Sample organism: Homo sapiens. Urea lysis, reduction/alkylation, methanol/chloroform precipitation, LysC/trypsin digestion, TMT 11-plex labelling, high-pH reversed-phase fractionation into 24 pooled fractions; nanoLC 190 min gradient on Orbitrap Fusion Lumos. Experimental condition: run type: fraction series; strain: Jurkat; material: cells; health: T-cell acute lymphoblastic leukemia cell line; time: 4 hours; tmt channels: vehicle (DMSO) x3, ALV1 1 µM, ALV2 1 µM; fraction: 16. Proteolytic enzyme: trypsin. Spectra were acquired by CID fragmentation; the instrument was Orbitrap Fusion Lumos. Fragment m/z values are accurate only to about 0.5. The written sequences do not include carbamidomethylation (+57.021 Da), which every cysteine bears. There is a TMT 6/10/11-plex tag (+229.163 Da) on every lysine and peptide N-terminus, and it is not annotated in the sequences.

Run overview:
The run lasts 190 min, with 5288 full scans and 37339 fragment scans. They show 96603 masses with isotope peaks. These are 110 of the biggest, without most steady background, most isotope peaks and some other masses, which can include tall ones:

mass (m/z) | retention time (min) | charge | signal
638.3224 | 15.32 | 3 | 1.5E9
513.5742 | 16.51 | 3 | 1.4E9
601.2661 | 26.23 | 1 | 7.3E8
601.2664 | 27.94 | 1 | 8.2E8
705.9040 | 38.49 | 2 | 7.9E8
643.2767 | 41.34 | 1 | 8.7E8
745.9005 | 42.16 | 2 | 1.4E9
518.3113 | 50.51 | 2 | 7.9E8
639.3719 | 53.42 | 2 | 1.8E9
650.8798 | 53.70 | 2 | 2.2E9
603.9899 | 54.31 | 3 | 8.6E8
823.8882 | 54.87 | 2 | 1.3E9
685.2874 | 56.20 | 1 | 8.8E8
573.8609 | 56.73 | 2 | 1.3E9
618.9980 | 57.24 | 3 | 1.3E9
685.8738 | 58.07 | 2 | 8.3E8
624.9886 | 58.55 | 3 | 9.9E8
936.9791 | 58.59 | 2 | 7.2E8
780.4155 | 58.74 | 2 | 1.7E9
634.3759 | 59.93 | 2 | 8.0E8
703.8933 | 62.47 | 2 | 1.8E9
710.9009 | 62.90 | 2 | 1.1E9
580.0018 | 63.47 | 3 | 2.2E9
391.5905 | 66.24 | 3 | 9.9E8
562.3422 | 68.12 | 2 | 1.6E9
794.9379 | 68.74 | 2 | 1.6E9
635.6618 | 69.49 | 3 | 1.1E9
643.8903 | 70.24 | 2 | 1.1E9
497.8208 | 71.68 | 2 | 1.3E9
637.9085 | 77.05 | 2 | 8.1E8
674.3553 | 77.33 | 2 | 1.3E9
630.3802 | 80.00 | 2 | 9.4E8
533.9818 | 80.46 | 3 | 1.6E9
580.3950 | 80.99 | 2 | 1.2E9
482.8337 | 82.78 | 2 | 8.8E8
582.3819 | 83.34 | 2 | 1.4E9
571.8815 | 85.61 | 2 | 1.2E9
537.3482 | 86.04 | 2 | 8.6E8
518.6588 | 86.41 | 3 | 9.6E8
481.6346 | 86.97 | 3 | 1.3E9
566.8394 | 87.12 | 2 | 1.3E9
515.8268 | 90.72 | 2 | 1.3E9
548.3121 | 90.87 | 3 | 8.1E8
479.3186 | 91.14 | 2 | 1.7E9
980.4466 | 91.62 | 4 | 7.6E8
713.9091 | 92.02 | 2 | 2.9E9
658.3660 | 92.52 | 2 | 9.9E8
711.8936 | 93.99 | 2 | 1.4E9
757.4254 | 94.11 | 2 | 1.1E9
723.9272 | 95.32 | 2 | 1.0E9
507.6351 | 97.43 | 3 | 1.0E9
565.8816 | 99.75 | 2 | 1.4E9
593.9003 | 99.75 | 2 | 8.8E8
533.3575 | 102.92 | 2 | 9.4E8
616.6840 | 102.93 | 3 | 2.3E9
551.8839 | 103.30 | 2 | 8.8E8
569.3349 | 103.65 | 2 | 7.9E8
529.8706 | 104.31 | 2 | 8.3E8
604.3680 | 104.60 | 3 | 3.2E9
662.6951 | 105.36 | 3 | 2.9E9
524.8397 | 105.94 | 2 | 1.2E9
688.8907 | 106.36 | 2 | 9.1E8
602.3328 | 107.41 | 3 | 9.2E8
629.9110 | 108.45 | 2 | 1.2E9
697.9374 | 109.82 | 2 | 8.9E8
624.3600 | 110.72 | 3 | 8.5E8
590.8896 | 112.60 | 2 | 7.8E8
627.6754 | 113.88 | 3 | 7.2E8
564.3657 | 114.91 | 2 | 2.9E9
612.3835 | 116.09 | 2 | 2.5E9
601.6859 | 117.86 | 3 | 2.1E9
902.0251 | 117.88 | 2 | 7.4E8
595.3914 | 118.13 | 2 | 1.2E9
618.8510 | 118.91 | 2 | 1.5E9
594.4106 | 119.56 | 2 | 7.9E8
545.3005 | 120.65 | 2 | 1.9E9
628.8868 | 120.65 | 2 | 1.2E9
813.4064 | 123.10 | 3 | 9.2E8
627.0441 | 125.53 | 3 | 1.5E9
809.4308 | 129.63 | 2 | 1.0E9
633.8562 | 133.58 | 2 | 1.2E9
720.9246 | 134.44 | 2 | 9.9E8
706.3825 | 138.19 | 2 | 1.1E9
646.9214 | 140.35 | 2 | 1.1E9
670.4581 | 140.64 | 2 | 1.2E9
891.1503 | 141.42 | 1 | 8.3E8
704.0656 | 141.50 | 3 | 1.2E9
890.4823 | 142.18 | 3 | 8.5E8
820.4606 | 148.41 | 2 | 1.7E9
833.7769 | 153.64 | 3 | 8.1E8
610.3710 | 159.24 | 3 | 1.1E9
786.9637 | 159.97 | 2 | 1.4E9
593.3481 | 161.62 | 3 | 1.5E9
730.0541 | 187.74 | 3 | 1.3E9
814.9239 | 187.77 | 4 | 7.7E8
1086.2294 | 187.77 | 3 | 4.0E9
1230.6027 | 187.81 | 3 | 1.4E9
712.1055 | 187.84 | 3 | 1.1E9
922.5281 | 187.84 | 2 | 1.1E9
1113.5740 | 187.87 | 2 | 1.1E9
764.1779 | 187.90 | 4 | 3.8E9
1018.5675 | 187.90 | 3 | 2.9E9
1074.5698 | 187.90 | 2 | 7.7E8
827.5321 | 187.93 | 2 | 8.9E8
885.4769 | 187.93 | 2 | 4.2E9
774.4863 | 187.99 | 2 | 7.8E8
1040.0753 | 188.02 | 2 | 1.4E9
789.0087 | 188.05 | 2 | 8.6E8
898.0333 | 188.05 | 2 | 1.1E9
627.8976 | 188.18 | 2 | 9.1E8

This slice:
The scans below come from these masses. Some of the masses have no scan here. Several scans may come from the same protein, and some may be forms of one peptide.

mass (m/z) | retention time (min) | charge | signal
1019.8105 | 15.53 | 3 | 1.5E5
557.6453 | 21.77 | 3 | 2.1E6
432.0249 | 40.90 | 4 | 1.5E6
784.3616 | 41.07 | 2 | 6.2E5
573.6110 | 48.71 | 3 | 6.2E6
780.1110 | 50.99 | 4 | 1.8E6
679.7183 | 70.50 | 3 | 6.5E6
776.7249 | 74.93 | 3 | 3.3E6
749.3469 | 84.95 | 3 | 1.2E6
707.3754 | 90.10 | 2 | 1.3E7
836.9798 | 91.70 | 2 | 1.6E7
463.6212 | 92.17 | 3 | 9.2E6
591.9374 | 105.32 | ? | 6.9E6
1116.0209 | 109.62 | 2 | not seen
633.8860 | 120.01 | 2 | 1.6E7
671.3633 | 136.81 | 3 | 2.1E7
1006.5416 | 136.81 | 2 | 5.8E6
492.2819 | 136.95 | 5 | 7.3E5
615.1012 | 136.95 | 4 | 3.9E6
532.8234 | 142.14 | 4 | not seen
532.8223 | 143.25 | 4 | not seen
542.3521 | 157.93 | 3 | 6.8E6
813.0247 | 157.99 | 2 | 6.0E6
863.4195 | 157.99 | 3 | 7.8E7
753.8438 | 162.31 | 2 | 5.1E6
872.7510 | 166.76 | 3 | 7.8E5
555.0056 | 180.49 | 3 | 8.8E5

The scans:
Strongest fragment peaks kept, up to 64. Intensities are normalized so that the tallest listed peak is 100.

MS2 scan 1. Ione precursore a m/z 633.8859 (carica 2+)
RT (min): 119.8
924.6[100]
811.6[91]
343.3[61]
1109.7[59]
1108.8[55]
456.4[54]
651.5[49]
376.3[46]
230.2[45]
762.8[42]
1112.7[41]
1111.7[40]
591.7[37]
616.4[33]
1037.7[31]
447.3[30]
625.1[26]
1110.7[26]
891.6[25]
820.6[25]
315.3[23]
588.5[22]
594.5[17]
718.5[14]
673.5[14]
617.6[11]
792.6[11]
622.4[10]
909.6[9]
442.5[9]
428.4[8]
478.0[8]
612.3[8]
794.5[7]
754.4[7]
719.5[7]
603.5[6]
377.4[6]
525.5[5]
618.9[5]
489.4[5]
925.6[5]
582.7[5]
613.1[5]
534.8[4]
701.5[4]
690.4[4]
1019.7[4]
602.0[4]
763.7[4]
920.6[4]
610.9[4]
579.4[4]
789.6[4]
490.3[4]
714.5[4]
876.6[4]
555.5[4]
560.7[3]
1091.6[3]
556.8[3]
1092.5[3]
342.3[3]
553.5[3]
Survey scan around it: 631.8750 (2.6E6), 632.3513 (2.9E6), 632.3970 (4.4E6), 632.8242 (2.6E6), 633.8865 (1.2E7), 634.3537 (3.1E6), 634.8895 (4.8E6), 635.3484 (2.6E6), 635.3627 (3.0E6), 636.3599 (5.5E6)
Ions assigned:
- 376.3: y1
- 447.3: y2
- 594.5: y3
- 651.5: y4
- 811.6: y5
- 924.6: y6
- 343.3: b1
- 456.4: b2
- 616.4: b3
- 673.5: b4
- 820.6: b5
- 891.6: b6
- 794.5: y5-NH3
- 315.3: a1
- 428.4: a2
- 588.5: a3
- 792.6: a5
- 625.1: p-H2O^2+
- 377.4: y1 isotope
- 617.6: b3 isotope
- 925.6: y6 isotope
Leading candidate: LLCGFAK
Confidence: 99%
Other contenders: none
From: Vacuolar protein sorting-associated protein 8 homolog (VPS8, Q8N3P4)

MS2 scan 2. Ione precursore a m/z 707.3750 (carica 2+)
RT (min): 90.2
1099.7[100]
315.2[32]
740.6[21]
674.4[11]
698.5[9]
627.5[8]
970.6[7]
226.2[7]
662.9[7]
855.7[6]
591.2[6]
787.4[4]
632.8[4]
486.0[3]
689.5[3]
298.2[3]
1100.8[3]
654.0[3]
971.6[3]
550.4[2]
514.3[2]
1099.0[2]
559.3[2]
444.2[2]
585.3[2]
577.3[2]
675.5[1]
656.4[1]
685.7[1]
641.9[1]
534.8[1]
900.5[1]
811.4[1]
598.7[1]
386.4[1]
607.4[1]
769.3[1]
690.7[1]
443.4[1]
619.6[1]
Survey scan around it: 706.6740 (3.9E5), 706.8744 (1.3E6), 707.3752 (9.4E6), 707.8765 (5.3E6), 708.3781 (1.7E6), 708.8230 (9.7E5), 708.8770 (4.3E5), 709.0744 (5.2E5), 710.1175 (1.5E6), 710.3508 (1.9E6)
Ions assigned:
- 315.2: y3
- 444.2: y4
- 674.4: y6
- 787.4: y7
- 386.4: b2
- 514.3: b3
- 627.5: b4
- 740.6: b5
- 855.7: b6
- 970.6: b7
- 1099.7: b8
- 298.2: y3-NH3
- 698.5: p-H2O^2+
- 675.5: y6 isotope
- 971.6: b7 isotope
- 1100.8: b8 isotope
Leading candidate: GVQIIDDEPQA
Confidence: 99%
Other contenders: none
From: Ras-related protein Rab-21 (RAB21, Q9UL25)

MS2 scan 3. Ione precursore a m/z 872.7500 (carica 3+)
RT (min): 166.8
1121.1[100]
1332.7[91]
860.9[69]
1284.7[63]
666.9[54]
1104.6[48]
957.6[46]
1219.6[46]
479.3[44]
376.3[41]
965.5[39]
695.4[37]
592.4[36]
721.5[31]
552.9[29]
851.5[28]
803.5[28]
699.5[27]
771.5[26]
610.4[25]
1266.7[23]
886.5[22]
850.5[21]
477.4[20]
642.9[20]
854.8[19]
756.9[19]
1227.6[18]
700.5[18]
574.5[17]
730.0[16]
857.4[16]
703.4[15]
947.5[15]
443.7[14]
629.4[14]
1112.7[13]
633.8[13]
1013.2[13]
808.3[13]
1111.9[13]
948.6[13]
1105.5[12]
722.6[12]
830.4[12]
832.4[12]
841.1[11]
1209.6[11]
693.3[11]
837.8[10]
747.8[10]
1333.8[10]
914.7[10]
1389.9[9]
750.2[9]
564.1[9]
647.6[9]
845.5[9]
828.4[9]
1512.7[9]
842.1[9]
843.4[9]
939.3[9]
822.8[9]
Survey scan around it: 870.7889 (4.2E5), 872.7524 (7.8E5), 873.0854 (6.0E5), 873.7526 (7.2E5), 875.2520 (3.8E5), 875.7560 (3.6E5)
Ions assigned:
- 376.3: y1
- 477.4: y2
- 592.4: y3
- 721.5: y4
- 850.5: y5
- 965.5: y6
- 1112.7: y7
- 1227.6: y8
- 1284.7: y9
- 642.9: y9^2+
- 699.5: y10^2+
- 1512.7: y11
- 756.9: y11^2+
- 830.4: y12^2+
- 629.4: b4
- 771.5: b6
- 886.5: b7
- 957.6: b8
- 479.3: b8^2+
- 1104.6: b9
- 1219.6: b10
- 610.4: b10^2+
- 1332.7: b11
- 666.9: b11^2+
- 695.4: b12^2+
- 1013.2: b17^2+
- 1121.1: b19^2+
- 703.4: y4-H2O
- 947.5: y6-H2O
- 1209.6: y8-H2O
- 1266.7: y9-H2O
- 722.6: y4 isotope
- 1105.5: b9 isotope
- 1333.8: b11 isotope
Leading candidate: GEVNAADAFDIGS[Formyl]FDEEDTK
Confidence: 90%
Other contenders: none
From: Beta-adrenergic receptor kinase 1 (GRK2, P25098) (or a close relative)

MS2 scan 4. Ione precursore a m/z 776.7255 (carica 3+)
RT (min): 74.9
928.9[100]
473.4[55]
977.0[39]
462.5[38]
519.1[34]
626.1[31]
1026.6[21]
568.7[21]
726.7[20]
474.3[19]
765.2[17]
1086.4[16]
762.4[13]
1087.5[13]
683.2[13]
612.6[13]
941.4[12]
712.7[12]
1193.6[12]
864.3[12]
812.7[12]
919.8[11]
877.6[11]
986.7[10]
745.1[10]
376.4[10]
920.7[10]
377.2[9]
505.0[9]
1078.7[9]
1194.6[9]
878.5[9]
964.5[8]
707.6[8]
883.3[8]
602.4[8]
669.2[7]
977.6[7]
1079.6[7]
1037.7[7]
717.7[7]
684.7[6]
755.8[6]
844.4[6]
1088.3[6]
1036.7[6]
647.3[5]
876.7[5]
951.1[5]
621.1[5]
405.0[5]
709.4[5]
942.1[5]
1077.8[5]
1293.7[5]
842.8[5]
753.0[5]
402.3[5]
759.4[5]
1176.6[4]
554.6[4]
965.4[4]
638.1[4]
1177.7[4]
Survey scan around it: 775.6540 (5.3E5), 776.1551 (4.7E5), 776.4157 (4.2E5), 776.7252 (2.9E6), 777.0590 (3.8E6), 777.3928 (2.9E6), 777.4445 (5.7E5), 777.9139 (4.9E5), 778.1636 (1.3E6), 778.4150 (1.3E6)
Ions assigned:
- 376.4: y1
- 473.4: y2
- 602.4: y3
- 762.4: y4
- 877.6: y5
- 964.5: y6
- 1078.7: y7
- 1193.6: y8
- 402.3: b2
- 709.4: b5
- 405.0: b6^2+
- 462.5: b7^2+
- 1036.7: b8
- 519.1: b8^2+
- 568.7: b9^2+
- 626.1: b10^2+
- 683.2: b11^2+
- 726.7: b12^2+
- 864.3: b14^2+
- 977.0: b16^2+
- 474.3: y2 isotope
- 965.4: y6 isotope
- 1079.6: y7 isotope
- 1194.6: y8 isotope
Leading candidate: GDHGIVDIVDNSDCEPK
Confidence: 99%
Other contenders: none
From: Inositol hexakisphosphate kinase 2 (IP6K2, Q9UHH9)

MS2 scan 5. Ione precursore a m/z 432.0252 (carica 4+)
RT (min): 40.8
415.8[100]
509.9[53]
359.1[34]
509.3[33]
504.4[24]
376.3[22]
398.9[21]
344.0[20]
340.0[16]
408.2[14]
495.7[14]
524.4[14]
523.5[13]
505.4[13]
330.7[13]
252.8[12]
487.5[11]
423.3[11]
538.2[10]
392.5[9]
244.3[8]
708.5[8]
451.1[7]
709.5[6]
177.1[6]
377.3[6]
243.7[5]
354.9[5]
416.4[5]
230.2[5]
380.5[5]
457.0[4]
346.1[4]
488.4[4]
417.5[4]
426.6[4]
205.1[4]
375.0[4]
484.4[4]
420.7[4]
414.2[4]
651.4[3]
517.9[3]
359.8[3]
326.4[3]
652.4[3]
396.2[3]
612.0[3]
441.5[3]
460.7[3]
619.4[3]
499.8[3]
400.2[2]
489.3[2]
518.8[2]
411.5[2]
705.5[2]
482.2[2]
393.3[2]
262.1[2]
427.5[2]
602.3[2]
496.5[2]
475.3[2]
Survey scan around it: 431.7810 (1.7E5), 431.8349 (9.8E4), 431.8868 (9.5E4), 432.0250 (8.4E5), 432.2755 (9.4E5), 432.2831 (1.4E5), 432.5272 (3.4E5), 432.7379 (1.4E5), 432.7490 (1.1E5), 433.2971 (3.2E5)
Ions assigned:
- 376.3: y1
- 504.4: y2
- 252.8: y2^2+
- 651.4: y3
- 708.5: y4
- 423.3: y5^2+
- 344.0: b2^2+
- 392.5: b3^2+
- 509.3: b5^2+
- 340.0: b5^3+
- 538.2: b6^2+
- 359.1: b6^3+
- 408.2: b7^3+
- 377.3: y1 isotope
Leading candidate: VKPPHGFQK
Confidence: 99%
Other contenders: none
From: Lethal(3)malignant brain tumor-like protein 3 (L3MBTL3, Q96JM7)

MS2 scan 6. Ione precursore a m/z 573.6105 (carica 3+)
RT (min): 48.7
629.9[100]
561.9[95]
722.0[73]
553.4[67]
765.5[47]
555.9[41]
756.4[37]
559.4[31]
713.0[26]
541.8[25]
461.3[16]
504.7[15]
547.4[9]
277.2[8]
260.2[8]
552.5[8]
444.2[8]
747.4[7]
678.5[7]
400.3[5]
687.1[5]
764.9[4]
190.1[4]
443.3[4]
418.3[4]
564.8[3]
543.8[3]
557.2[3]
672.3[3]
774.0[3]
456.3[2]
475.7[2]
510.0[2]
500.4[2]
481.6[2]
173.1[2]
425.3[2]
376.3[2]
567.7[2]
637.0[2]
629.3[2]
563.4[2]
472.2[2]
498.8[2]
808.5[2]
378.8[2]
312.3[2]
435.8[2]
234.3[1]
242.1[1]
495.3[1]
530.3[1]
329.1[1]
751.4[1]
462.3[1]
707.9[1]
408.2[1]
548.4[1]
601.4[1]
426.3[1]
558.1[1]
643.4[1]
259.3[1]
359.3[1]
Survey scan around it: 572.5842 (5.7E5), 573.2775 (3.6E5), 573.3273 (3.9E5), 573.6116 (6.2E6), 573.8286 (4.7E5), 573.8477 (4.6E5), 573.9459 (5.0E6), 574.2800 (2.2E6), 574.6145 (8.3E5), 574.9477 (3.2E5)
Ions assigned: nothing assigned
Leading candidate: unassigned

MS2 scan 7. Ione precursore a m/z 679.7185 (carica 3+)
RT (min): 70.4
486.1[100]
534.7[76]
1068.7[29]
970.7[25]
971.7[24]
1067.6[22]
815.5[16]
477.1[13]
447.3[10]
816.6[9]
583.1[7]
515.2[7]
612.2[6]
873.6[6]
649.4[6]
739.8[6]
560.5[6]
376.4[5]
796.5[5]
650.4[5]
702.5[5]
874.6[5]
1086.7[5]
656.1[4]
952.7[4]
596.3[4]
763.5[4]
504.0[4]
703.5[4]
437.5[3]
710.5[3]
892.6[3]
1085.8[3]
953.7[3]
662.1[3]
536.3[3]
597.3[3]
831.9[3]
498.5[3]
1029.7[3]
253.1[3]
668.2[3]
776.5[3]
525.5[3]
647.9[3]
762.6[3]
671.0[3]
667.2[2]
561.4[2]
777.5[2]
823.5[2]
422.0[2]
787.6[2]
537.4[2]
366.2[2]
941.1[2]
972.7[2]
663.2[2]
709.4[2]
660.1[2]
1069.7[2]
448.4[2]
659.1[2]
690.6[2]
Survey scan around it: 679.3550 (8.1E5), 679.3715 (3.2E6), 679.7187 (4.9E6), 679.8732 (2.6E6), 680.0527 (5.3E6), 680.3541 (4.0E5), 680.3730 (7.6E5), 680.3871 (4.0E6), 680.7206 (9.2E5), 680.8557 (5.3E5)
Ions assigned:
- 376.4: y1
- 447.3: y2
- 560.5: y3
- 776.5: y5
- 873.6: y6
- 970.7: y7
- 486.1: y7^2+
- 1085.8: y8
- 702.5: b6
- 815.5: b7
- 477.1: b8^2+
- 1067.6: b9
- 534.7: b9^2+
- 1068.7: y8-NH3
- 448.4: y2 isotope
- 561.4: y3 isotope
- 816.6: b7 isotope
- 1069.7: y8-NH3 isotope
Leading candidate: GTSGGLLHDPPSEIAK
Confidence: 99%
Other contenders: none
From: Divergent protein kinase domain 2A (DIPK2A, Q8NDZ4)

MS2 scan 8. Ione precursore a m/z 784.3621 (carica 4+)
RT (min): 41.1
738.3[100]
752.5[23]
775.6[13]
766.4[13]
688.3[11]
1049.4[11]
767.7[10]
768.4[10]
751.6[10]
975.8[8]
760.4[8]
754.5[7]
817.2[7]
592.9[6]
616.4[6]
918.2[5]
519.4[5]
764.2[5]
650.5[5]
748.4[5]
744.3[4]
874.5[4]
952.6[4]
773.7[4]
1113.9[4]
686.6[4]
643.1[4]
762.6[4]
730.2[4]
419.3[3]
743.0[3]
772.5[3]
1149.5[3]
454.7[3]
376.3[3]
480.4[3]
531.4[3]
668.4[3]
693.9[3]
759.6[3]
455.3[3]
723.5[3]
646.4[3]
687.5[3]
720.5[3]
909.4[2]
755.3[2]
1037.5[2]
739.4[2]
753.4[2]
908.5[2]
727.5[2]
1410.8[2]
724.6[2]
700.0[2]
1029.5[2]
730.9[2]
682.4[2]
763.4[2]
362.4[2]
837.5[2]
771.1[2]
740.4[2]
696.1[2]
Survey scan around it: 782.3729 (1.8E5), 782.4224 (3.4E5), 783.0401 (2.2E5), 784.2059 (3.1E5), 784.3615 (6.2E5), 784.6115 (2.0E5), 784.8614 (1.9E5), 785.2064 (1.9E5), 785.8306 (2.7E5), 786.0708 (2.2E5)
Ions assigned:
- 531.4: y5
- 668.4: y6
- 773.7: y15^2+
- 817.2: y16^2+
- 874.5: y17^2+
- 975.8: y19^2+
- 1049.4: y20^2+
- 766.4: y22^3+
- 480.4: b2
- 723.5: b4
- 837.5: b5
- 908.5: b6
- 1037.5: b7
- 751.6: b11^2+
- 760.4: y22-H2O^3+
Leading candidate: LHNENAEM[Oxidation]DSDSSSSGTETDLHGSLRV isolated at M+1
Confidence: 99%
Other contenders: none
From: Ubiquitin-conjugating enzyme E2 Z (UBE2Z, Q9H832)

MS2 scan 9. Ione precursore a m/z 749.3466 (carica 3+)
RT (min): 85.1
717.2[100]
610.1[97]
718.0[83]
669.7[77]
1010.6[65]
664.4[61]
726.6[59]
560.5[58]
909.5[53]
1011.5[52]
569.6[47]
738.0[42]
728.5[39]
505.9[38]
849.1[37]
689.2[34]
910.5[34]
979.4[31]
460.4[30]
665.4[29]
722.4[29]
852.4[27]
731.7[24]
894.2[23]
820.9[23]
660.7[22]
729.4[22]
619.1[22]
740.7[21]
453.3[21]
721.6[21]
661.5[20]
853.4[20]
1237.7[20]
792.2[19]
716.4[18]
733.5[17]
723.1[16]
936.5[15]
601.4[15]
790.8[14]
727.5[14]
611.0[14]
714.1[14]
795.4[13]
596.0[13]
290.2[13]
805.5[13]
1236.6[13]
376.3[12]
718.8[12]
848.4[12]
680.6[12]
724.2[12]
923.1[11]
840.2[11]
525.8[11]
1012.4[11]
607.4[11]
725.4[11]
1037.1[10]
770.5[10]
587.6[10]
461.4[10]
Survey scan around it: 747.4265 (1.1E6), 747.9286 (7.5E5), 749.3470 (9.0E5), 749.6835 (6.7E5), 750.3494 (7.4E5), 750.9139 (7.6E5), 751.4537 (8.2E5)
Ions assigned:
- 290.2: y2
- 460.4: y4
- 607.4: y5
- 664.4: y6
- 795.4: y7
- 852.4: y8
- 909.5: y9
- 1010.6: y10
- 505.9: y10^2+
- 721.6: y14^2+
- 805.5: b7
- 936.5: b8
- 569.6: b10^2+
- 1236.6: b11
- 619.1: b11^2+
- 669.7: b12^2+
- 726.6: b14^2+
- 792.2: b15^2+
- 894.2: b17^2+
- 979.4: b19^2+
- 560.5: b10-H2O^2+
- 610.1: b11-H2O^2+
- 461.4: y4 isotope
- 665.4: y6 isotope
- 910.5: y9 isotope
- 1011.5: y10 isotope
Leading candidate: LGGGM[Oxidation]GSMNSVTGGMGM[Oxidation]GLDR
Confidence: 90%
Other contenders: LGGGMGSM[Oxidation]NSVTGGMGM[Oxidation]GLDR 5%
Localization is not certain.
From: Isoform 2 of Myelin expression factor 2 (MYEF2, Q9P2K5-2) (or a close relative)

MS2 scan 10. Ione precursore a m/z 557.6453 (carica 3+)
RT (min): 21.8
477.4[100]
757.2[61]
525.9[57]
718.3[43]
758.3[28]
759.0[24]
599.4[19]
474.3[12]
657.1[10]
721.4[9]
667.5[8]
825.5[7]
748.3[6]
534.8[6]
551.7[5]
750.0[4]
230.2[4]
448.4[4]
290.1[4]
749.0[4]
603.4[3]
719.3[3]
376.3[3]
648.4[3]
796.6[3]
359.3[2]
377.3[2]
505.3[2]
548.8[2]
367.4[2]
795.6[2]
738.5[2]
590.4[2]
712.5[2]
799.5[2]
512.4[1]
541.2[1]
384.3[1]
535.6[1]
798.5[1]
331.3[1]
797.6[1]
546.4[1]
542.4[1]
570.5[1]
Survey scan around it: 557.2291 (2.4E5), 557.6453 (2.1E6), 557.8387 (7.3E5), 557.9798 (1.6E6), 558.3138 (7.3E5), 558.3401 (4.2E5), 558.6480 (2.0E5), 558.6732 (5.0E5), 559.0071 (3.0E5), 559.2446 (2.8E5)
Ions assigned:
- 376.3: y1
- 477.4: y4^2+
- 534.8: y5^2+
- 599.4: y6^2+
- 657.1: y7^2+
- 474.3: b2
- 603.4: b3
- 718.3: b4
- 525.9: y5-H2O^2+
- 719.3: b4 isotope
Leading candidate: EDEDGYKK
Confidence: 99%
Other contenders: none
From: Zinc finger CCCH domain-containing protein 10 (ZC3H10, Q96K80)

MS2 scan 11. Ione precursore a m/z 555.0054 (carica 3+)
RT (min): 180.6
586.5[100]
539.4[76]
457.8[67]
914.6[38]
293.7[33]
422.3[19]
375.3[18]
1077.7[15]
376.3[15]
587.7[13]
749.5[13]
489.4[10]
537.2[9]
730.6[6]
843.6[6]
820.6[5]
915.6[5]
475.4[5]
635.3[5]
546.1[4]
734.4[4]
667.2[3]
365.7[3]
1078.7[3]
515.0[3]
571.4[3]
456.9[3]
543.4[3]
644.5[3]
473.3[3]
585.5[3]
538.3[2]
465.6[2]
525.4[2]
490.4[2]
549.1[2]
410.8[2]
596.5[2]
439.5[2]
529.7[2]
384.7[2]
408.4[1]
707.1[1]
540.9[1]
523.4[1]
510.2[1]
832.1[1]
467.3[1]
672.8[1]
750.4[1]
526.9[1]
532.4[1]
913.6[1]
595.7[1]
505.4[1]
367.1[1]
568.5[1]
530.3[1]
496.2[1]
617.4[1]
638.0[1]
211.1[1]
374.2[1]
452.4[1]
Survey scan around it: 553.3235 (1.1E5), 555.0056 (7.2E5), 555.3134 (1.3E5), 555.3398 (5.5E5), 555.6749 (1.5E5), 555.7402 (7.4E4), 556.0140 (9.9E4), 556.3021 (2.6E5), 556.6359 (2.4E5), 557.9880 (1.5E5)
Ions assigned:
- 489.4: y2
- 586.5: y3
- 293.7: y3^2+
- 749.5: y4
- 375.3: y4^2+
- 820.6: y5
- 730.6: b4
- 843.6: b5
- 422.3: b5^2+
- 914.6: b6
- 457.8: b6^2+
- 1077.7: b7
- 539.4: b7^2+
- 644.5: b9^2+
- 515.0: y7-H2O^2+
- 490.4: y2 isotope
- 750.4: y4 isotope
- 915.6: b6 isotope
- 1078.7: b7 isotope
Leading candidate: NLCLIAYPLK
Confidence: 99%
Other contenders: none
From: Inositol hexakisphosphate kinase 2 (IP6K2, Q9UHH9)

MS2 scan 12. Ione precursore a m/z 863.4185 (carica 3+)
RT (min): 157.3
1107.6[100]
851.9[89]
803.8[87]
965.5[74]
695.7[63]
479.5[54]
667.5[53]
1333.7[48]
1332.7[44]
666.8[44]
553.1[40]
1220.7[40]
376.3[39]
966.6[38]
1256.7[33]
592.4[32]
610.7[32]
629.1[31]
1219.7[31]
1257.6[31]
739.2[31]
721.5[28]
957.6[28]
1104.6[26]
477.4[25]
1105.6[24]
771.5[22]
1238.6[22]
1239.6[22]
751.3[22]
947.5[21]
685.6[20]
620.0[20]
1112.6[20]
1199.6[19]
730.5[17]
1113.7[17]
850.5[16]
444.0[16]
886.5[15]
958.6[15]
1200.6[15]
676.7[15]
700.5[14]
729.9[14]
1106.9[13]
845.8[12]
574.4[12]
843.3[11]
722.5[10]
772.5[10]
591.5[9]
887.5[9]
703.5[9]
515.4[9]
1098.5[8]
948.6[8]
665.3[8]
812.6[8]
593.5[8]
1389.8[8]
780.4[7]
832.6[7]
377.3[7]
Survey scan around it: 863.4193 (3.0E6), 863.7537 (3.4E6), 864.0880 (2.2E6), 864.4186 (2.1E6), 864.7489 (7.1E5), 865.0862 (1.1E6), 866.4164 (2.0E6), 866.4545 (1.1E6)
Compared with scan 3, the neutral mass is about 27.99 Da lighter. Shared peaks include scan 3's b12^2+, y1, y2, y3, y4, y5, y6 and y7. Shifted by that mass, divided by the ion's charge: scan 3's y8 to 1199.6, y9 to 1256.7, y9^2+ to 629.1, y10^2+ to 685.6.
Ions assigned:
- 376.3: y1
- 477.4: y2
- 592.4: y3
- 721.5: y4
- 850.5: y5
- 965.5: y6
- 1112.6: y7
- 1199.6: y8
- 1256.7: y9
- 629.1: y9^2+
- 685.6: y10^2+
- 851.9: y13^2+
- 515.4: b3
- 700.5: b5
- 771.5: b6
- 886.5: b7
- 957.6: b8
- 1104.6: b9
- 1219.7: b10
- 610.7: b10^2+
- 1332.7: b11
- 666.8: b11^2+
- 1389.8: b12
- 695.7: b12^2+
- 739.2: b13^2+
- 812.6: b14^2+
- 574.4: y3-H2O
- 703.5: y4-H2O
- 832.6: y5-H2O
- 947.5: y6-H2O
- 1238.6: y9-H2O
- 377.3: y1 isotope
- 593.5: y3 isotope
- 722.5: y4 isotope
- 772.5: b6 isotope
- 887.5: b7 isotope
- 958.6: b8 isotope
- 966.6: y6 isotope
- 1113.7: y7 isotope
- 1200.6: y8 isotope
- 1257.6: y9 isotope
Leading candidate: GEVNAADAFDIGSFDEEDTK
Confidence: 99%
Other contenders: none
From: Beta-adrenergic receptor kinase 1 (GRK2, P25098) (or a close relative)

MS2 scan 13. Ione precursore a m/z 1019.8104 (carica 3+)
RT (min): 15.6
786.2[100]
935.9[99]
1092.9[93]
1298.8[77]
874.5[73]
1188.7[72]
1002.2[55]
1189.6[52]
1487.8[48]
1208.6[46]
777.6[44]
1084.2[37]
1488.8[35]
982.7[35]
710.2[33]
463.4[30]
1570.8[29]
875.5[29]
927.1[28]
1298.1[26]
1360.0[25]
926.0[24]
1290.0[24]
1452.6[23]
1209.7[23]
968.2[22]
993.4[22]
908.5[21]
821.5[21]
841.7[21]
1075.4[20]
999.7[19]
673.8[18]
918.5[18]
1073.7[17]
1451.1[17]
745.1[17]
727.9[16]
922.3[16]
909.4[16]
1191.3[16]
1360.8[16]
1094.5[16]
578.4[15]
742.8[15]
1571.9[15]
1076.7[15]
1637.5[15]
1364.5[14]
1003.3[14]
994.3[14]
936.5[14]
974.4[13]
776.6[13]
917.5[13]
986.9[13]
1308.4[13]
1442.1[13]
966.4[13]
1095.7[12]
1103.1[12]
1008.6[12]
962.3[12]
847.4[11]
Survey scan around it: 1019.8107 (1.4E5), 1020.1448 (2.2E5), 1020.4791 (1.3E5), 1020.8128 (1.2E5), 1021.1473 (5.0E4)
Ions assigned:
- 463.4: y2
- 578.4: y3
- 821.5: y5
- 908.5: y6
- 1094.5: y8
- 1208.6: y9
- 1570.8: y12
- 786.2: y12^2+
- 935.9: y15^2+
- 993.4: y16^2+
- 1092.9: y18^2+
- 1364.5: y24^2+
- 874.5: b7
- 1073.7: b9
- 1188.7: b10
- 1487.8: b13
- 982.7: b17^2+
- 1298.1: b23^2+
- 1002.2: b18-H2O^2+
- 875.5: b7 isotope
- 1095.7: y8 isotope
- 1189.6: b10 isotope
- 1209.7: y9 isotope
- 1488.8: b13 isotope
- 1571.9: y12 isotope
Leading candidate: TLNGGSDAQDGNQPQHNGESNEDSK
Confidence: 99%
Other contenders: none
From: PC4 and SFRS1-interacting protein (PSIP1, O75475)

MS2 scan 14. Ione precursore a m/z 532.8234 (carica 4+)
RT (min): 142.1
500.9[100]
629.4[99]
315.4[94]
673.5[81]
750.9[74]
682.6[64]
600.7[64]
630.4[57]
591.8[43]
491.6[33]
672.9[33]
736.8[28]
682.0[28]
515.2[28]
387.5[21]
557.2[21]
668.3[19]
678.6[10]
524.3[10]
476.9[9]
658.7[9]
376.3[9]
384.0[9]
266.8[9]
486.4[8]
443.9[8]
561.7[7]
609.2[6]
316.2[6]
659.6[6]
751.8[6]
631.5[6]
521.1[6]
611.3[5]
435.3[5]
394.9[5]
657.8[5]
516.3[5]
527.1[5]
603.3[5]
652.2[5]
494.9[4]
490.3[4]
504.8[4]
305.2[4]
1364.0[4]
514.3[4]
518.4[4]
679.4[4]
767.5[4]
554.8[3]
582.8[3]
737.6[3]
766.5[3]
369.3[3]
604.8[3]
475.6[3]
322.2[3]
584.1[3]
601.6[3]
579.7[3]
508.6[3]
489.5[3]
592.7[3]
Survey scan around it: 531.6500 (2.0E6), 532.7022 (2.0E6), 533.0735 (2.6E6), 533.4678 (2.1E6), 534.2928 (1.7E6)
Ions assigned:
- 322.2: y2
- 435.3: y3
- 266.8: y4^2+
- 629.4: y5
- 315.4: y5^2+
- 766.5: y6
- 384.0: y6^2+
- 678.6: y11^2+
- 658.7: b2
- 387.5: b3^2+
- 443.9: b4^2+
- 557.2: b6^2+
- 600.7: b7^2+
- 682.0: b8^2+
- 750.9: b9^2+
- 514.3: y4-H2O
- 672.9: b8-H2O^2+
Leading candidate: KADLILSYHPPIFR
Confidence: 99%
Other contenders: none
From: NIF3-like protein 1 (NIF3L1, Q9GZT8)

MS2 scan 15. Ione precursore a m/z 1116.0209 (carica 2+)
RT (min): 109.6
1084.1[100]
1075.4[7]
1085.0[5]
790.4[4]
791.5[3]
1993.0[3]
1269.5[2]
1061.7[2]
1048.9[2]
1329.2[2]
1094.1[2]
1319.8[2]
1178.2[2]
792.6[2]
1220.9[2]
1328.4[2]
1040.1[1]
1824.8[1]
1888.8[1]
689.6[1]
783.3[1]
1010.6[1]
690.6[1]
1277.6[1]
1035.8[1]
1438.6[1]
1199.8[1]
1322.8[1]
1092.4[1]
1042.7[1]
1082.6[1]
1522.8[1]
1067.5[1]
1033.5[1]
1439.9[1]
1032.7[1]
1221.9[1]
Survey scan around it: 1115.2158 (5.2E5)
Ions assigned: nothing assigned
Leading candidate: LGGGMGSMNSVTGGM[Oxidation]GMGLDR isolated at M+1
Confidence: 25%
Other contenders: LGGGMGSMNSVTGGMGM[Oxidation]GLDR isolated at M+1 15%; LGGGM[Oxidation]GSMNSVTGGMGMGLDR isolated at M+1 10%; LGGGMGSM[Oxidation]NSVTGGMGMGLDR isolated at M+1 5%; something else 45%
Localization is not certain.
From: Isoform 2 of Myelin expression factor 2 (MYEF2, Q9P2K5-2) (or a close relative), if the peptide is right

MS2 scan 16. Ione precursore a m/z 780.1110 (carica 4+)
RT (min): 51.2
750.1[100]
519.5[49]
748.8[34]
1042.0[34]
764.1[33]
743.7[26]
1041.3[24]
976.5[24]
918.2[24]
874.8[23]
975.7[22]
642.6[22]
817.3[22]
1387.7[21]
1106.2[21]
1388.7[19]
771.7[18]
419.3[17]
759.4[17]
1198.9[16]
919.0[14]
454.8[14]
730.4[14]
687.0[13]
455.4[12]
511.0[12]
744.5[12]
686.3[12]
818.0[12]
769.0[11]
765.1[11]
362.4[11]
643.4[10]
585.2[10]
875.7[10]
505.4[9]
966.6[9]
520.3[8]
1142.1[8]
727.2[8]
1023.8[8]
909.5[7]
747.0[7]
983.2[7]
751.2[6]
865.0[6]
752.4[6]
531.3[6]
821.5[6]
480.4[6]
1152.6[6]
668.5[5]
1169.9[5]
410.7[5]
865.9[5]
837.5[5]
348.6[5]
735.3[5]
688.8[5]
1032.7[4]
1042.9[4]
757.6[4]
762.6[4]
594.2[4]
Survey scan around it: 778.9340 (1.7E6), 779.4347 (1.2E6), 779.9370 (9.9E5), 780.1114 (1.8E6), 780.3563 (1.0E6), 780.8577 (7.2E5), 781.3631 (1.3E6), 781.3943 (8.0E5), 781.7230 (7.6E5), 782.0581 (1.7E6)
Ions assigned:
- 531.3: y5
- 668.5: y6
- 817.3: y16^2+
- 874.8: y17^2+
- 918.2: y18^2+
- 975.7: y19^2+
- 1041.3: y20^2+
- 480.4: b2
- 594.2: b3
- 362.4: b4^2+
- 837.5: b5
- 419.3: b5^2+
- 454.8: b6^2+
- 519.5: b7^2+
- 642.6: b9^2+
- 743.7: b11^2+
- 966.6: y19-H2O^2+
- 821.5: b13-H2O^2+
- 865.0: b14-H2O^2+
- 686.3: y13^2+ or b10^2+
Leading candidate: LHNENAEMDSDSSSSGTETDLHGSLRV
Confidence: 99%
Other contenders: none
From: Ubiquitin-conjugating enzyme E2 Z (UBE2Z, Q9H832)

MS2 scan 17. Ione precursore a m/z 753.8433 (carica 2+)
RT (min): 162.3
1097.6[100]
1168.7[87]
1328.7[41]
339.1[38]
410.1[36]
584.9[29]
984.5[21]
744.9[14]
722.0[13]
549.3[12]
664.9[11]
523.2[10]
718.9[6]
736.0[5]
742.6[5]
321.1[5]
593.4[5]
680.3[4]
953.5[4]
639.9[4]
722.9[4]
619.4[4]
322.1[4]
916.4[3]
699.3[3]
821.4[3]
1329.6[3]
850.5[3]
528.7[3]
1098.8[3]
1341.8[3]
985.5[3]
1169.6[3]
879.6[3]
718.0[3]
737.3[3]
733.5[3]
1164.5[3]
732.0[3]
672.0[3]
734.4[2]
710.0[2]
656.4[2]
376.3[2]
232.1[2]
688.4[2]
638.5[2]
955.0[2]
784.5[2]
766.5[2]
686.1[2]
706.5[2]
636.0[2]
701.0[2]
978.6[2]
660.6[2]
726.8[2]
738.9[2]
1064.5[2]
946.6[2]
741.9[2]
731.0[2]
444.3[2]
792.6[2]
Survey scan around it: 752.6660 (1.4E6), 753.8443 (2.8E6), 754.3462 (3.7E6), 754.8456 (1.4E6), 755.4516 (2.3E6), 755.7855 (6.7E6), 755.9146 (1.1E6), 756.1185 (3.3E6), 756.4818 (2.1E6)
Ions assigned:
- 339.1: y2
- 410.1: y3
- 523.2: y4
- 916.4: y7
- 1164.5: y9
- 444.3: b2
- 706.5: b4
- 821.4: b5
- 984.5: b6
- 1097.6: b7
- 1168.7: b8
- 1328.7: b9
- 321.1: y2-H2O
- 688.4: b4-H2O
- 744.9: p-H2O^2+
- 985.5: b6 isotope
- 1098.8: b7 isotope
- 1169.6: b8 isotope
- 1329.6: b9 isotope
Leading candidate: ITFDDYIACC
Confidence: 99%
Other contenders: none
From: Sorcin (SRI, P30626)

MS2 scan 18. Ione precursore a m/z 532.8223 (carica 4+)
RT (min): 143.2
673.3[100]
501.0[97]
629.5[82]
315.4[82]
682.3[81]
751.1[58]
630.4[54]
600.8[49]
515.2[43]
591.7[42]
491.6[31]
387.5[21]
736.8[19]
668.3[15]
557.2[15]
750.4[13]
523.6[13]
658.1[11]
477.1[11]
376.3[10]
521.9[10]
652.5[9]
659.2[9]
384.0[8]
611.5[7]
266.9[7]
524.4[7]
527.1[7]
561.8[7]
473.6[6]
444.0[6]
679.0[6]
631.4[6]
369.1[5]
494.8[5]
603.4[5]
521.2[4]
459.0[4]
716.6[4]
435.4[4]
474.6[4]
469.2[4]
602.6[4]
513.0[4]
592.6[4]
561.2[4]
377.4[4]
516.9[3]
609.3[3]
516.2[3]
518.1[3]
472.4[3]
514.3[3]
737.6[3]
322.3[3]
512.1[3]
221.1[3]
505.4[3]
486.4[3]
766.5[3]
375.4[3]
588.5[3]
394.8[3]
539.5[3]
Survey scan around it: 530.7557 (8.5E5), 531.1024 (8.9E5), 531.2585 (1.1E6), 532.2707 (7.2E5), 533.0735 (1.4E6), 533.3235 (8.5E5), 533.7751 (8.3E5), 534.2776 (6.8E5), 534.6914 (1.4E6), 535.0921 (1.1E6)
The same precursor as scan 14. Shared peaks include that scan's b8^2+, b9^2+, y2, y3, y5, y5^2+, y6 and y6^2+.
Ions assigned:
- 322.3: y2
- 435.4: y3
- 629.5: y5
- 315.4: y5^2+
- 766.5: y6
- 384.0: y6^2+
- 387.5: b3^2+
- 600.8: b7^2+
- 682.3: b8^2+
- 750.4: b9^2+
- 652.5: b13^3+
- 557.2: b6^2+ or y9-NH3^2+
Leading candidate: KADLILSYHPPIFR
Confidence: 99%
Other contenders: none
From: NIF3-like protein 1 (NIF3L1, Q9GZT8)

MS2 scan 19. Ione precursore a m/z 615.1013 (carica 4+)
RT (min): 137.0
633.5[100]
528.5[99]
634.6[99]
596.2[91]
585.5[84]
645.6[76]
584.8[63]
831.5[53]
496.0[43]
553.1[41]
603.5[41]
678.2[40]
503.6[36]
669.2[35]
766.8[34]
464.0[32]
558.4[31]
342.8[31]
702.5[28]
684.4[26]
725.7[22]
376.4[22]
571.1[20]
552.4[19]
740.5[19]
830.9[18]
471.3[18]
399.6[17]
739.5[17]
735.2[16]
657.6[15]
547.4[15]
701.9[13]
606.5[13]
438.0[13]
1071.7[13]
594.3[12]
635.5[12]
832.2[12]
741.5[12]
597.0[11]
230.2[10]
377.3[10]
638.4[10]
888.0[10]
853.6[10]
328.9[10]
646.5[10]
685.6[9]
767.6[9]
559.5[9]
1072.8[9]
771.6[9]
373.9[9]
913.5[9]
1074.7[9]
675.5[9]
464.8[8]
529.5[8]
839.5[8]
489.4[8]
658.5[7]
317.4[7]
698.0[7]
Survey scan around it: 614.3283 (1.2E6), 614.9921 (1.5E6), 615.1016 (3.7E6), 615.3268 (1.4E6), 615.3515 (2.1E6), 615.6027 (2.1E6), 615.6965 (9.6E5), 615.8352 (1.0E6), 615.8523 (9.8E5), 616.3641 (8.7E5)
Ions assigned:
- 376.4: y1
- 633.5: y3
- 317.4: y3^2+
- 496.0: y4^2+
- 596.2: y6^2+
- 645.6: y7^2+
- 701.9: y8^2+
- 766.8: y9^2+
- 888.0: y11^2+
- 547.4: b3
- 684.4: b4
- 342.8: b4^2+
- 399.6: b5^2+
- 464.0: b6^2+
- 528.5: b7^2+
- 584.8: b8^2+
- 678.2: b10^2+
- 913.5: b12^2+
Leading candidate: AMDHIEELVSLKPCK
Confidence: 99%
Other contenders: none
From: Vacuolar protein sorting-associated protein 8 homolog (VPS8, Q8N3P4)

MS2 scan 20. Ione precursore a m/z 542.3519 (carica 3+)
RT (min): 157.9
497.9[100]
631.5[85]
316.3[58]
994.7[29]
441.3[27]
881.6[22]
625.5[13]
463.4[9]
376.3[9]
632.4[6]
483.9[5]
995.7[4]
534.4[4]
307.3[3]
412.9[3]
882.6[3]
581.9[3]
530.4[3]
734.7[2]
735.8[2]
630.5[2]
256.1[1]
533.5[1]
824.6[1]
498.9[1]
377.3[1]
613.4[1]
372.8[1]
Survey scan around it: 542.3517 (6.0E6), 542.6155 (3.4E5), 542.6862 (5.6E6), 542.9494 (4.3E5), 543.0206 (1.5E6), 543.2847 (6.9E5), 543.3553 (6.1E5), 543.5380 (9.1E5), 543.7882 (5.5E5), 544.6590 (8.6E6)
Ions assigned:
- 376.3: y1
- 463.4: y2
- 534.4: y3
- 631.5: y4
- 316.3: y4^2+
- 824.6: b6
- 412.9: b6^2+
- 881.6: b7
- 441.3: b7^2+
- 994.7: b8
- 497.9: b8^2+
- 581.9: b10^2+
- 625.5: b11^2+
- 377.3: y1 isotope
- 632.4: y4 isotope
- 882.6: b7 isotope
- 995.7: b8 isotope
Leading candidate: LLPTVAGIPASK
Confidence: 99%
Other contenders: none
From: Lethal(3)malignant brain tumor-like protein 3 (L3MBTL3, Q96JM7)

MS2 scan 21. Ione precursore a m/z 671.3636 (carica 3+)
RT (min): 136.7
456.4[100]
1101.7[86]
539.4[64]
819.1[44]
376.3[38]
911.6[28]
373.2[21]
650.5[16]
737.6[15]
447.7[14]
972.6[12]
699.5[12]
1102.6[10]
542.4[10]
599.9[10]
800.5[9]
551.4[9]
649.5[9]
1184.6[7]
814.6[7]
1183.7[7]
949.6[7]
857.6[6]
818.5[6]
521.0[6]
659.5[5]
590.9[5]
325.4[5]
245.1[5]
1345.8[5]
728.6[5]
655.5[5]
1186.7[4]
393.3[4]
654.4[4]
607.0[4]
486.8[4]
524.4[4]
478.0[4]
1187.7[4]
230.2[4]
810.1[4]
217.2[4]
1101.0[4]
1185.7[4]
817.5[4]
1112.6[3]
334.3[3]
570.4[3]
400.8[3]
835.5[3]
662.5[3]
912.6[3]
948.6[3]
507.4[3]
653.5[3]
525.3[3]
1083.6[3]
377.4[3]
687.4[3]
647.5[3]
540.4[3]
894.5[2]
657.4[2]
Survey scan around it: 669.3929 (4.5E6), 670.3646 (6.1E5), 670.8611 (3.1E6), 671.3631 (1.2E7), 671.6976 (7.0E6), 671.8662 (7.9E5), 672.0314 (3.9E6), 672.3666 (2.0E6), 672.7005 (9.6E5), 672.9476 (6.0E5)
Ions assigned:
- 376.3: y1
- 539.4: y2
- 334.3: y3^2+
- 814.6: y4
- 911.6: y5
- 521.0: y6^2+
- 607.0: y8^2+
- 657.4: y9^2+
- 835.5: y12^2+
- 456.4: b2
- 570.4: b3
- 699.5: b4
- 800.5: b5
- 857.6: b6
- 972.6: b7
- 486.8: b7^2+
- 1101.7: b8
- 551.4: b8^2+
- 599.9: b9^2+
- 1345.8: b10
- 737.6: b11^2+
- 819.1: b12^2+
- 649.5: y3-H2O
- 650.5: y3-NH3
- 894.5: y5-NH3
- 478.0: b7-H2O^2+
- 1083.6: b8-H2O
- 590.9: b9-H2O^2+
- 728.6: b11-H2O^2+
- 810.1: b12-H2O^2+
- 542.4: a3 or b8-H2O^2+
- 377.4: y1 isotope
- 540.4: y2 isotope
- 912.6: y5 isotope
- 1102.6: b8 isotope
Leading candidate: LLNETGDEPFQYK
Confidence: 99%
Other contenders: none
From: Glutamine synthetase (GLUL, P15104)

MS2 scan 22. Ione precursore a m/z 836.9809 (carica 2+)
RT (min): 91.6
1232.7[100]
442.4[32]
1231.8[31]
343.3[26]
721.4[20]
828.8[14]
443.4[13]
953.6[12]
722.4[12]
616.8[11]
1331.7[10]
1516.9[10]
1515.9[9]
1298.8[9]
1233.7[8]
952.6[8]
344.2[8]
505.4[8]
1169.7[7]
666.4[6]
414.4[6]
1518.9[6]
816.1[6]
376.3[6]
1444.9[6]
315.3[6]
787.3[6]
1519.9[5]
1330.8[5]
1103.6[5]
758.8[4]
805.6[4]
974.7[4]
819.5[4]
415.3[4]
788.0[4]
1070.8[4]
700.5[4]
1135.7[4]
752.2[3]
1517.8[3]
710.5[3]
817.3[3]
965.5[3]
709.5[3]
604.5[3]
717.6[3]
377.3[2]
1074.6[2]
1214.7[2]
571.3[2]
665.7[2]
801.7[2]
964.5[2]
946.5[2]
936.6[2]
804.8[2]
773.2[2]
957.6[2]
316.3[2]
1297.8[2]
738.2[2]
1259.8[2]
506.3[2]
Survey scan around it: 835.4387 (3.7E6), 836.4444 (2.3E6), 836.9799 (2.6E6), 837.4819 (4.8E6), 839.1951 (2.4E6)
Ions assigned:
- 376.3: y1
- 505.4: y2
- 721.4: y4
- 964.5: y6
- 1231.8: y9
- 616.8: y9^2+
- 1330.8: y10
- 343.3: b1
- 442.4: b2
- 709.5: b5
- 952.6: b7
- 1297.8: b10
- 946.5: y6-H2O
- 1214.7: y9-NH3
- 315.3: a1
- 414.4: a2
- 828.8: p-NH3^2+
- 443.4: b2 isotope
- 506.3: y2 isotope
- 722.4: y4 isotope
Leading candidate: LVPGLQDSEEK
Confidence: 99%
Other contenders: none
From: Polycomb group RING finger protein 1 (PCGF1, Q9BSM1)

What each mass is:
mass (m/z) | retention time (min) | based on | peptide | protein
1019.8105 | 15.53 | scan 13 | TLNGGSDAQDGNQPQHNGESNEDSK | PSIP1
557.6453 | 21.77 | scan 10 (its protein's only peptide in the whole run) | EDEDGYKK | ZC3H10 (rests on one peptide)
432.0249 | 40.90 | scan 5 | VKPPHGFQK | L3MBTL3
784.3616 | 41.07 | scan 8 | LHNENAEM[Oxidation]DSDSSSSGTETDLHGSLRV isolated at M+1 | UBE2Z
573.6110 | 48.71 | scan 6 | unassigned | -
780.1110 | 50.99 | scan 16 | LHNENAEMDSDSSSSGTETDLHGSLRV | UBE2Z
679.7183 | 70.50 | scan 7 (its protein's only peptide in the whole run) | GTSGGLLHDPPSEIAK | DIPK2A (rests on one peptide)
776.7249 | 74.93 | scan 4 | GDHGIVDIVDNSDCEPK | IP6K2
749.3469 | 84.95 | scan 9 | LGGGM[Oxidation]GSMNSVTGGMGM[Oxidation]GLDR (site uncertain) | MYEF2 (or a close relative)
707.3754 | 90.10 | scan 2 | GVQIIDDEPQA | RAB21
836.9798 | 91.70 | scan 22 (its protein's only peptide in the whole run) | LVPGLQDSEEK | PCGF1 (rests on one peptide)
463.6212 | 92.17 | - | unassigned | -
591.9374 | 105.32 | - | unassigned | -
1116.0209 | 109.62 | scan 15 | LGGGMGSMNSVTGGM[Oxidation]GMGLDR isolated at M+1 (only a guess) | MYEF2 (or a close relative), if the peptide is right
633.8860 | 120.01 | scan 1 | LLCGFAK | VPS8
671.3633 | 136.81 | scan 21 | LLNETGDEPFQYK | GLUL
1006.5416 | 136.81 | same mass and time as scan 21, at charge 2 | LLNETGDEPFQYK | GLUL
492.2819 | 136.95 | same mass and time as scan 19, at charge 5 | AMDHIEELVSLKPCK | VPS8
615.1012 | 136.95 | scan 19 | AMDHIEELVSLKPCK | VPS8
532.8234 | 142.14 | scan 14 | KADLILSYHPPIFR | NIF3L1
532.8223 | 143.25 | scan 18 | KADLILSYHPPIFR | NIF3L1
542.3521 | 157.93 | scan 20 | LLPTVAGIPASK | L3MBTL3
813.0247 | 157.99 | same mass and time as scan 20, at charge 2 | LLPTVAGIPASK | L3MBTL3
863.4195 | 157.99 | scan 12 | GEVNAADAFDIGSFDEEDTK | GRK2 (or a close relative)
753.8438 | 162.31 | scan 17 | ITFDDYIACC | SRI
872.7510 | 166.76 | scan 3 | GEVNAADAFDIGS[Formyl]FDEEDTK | GRK2 (or a close relative)
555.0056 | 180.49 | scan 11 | NLCLIAYPLK | IP6K2

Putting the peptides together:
- Scans 1 and 19: 2 peptides of Vacuolar protein sorting-associated protein 8 homolog (VPS8, Q8N3P4). These scans cover residues 214-220 and 961-975 of its 1428 residues.
- Scans 4 and 11: 2 peptides of Inositol hexakisphosphate kinase 2 (IP6K2, Q9UHH9). These scans cover residues 81-107 of its 426 residues.
- Scans 5 and 20: 2 peptides of Lethal(3)malignant brain tumor-like protein 3 (L3MBTL3, Q96JM7). These scans cover residues 469-477 and 693-704 of its 780 residues.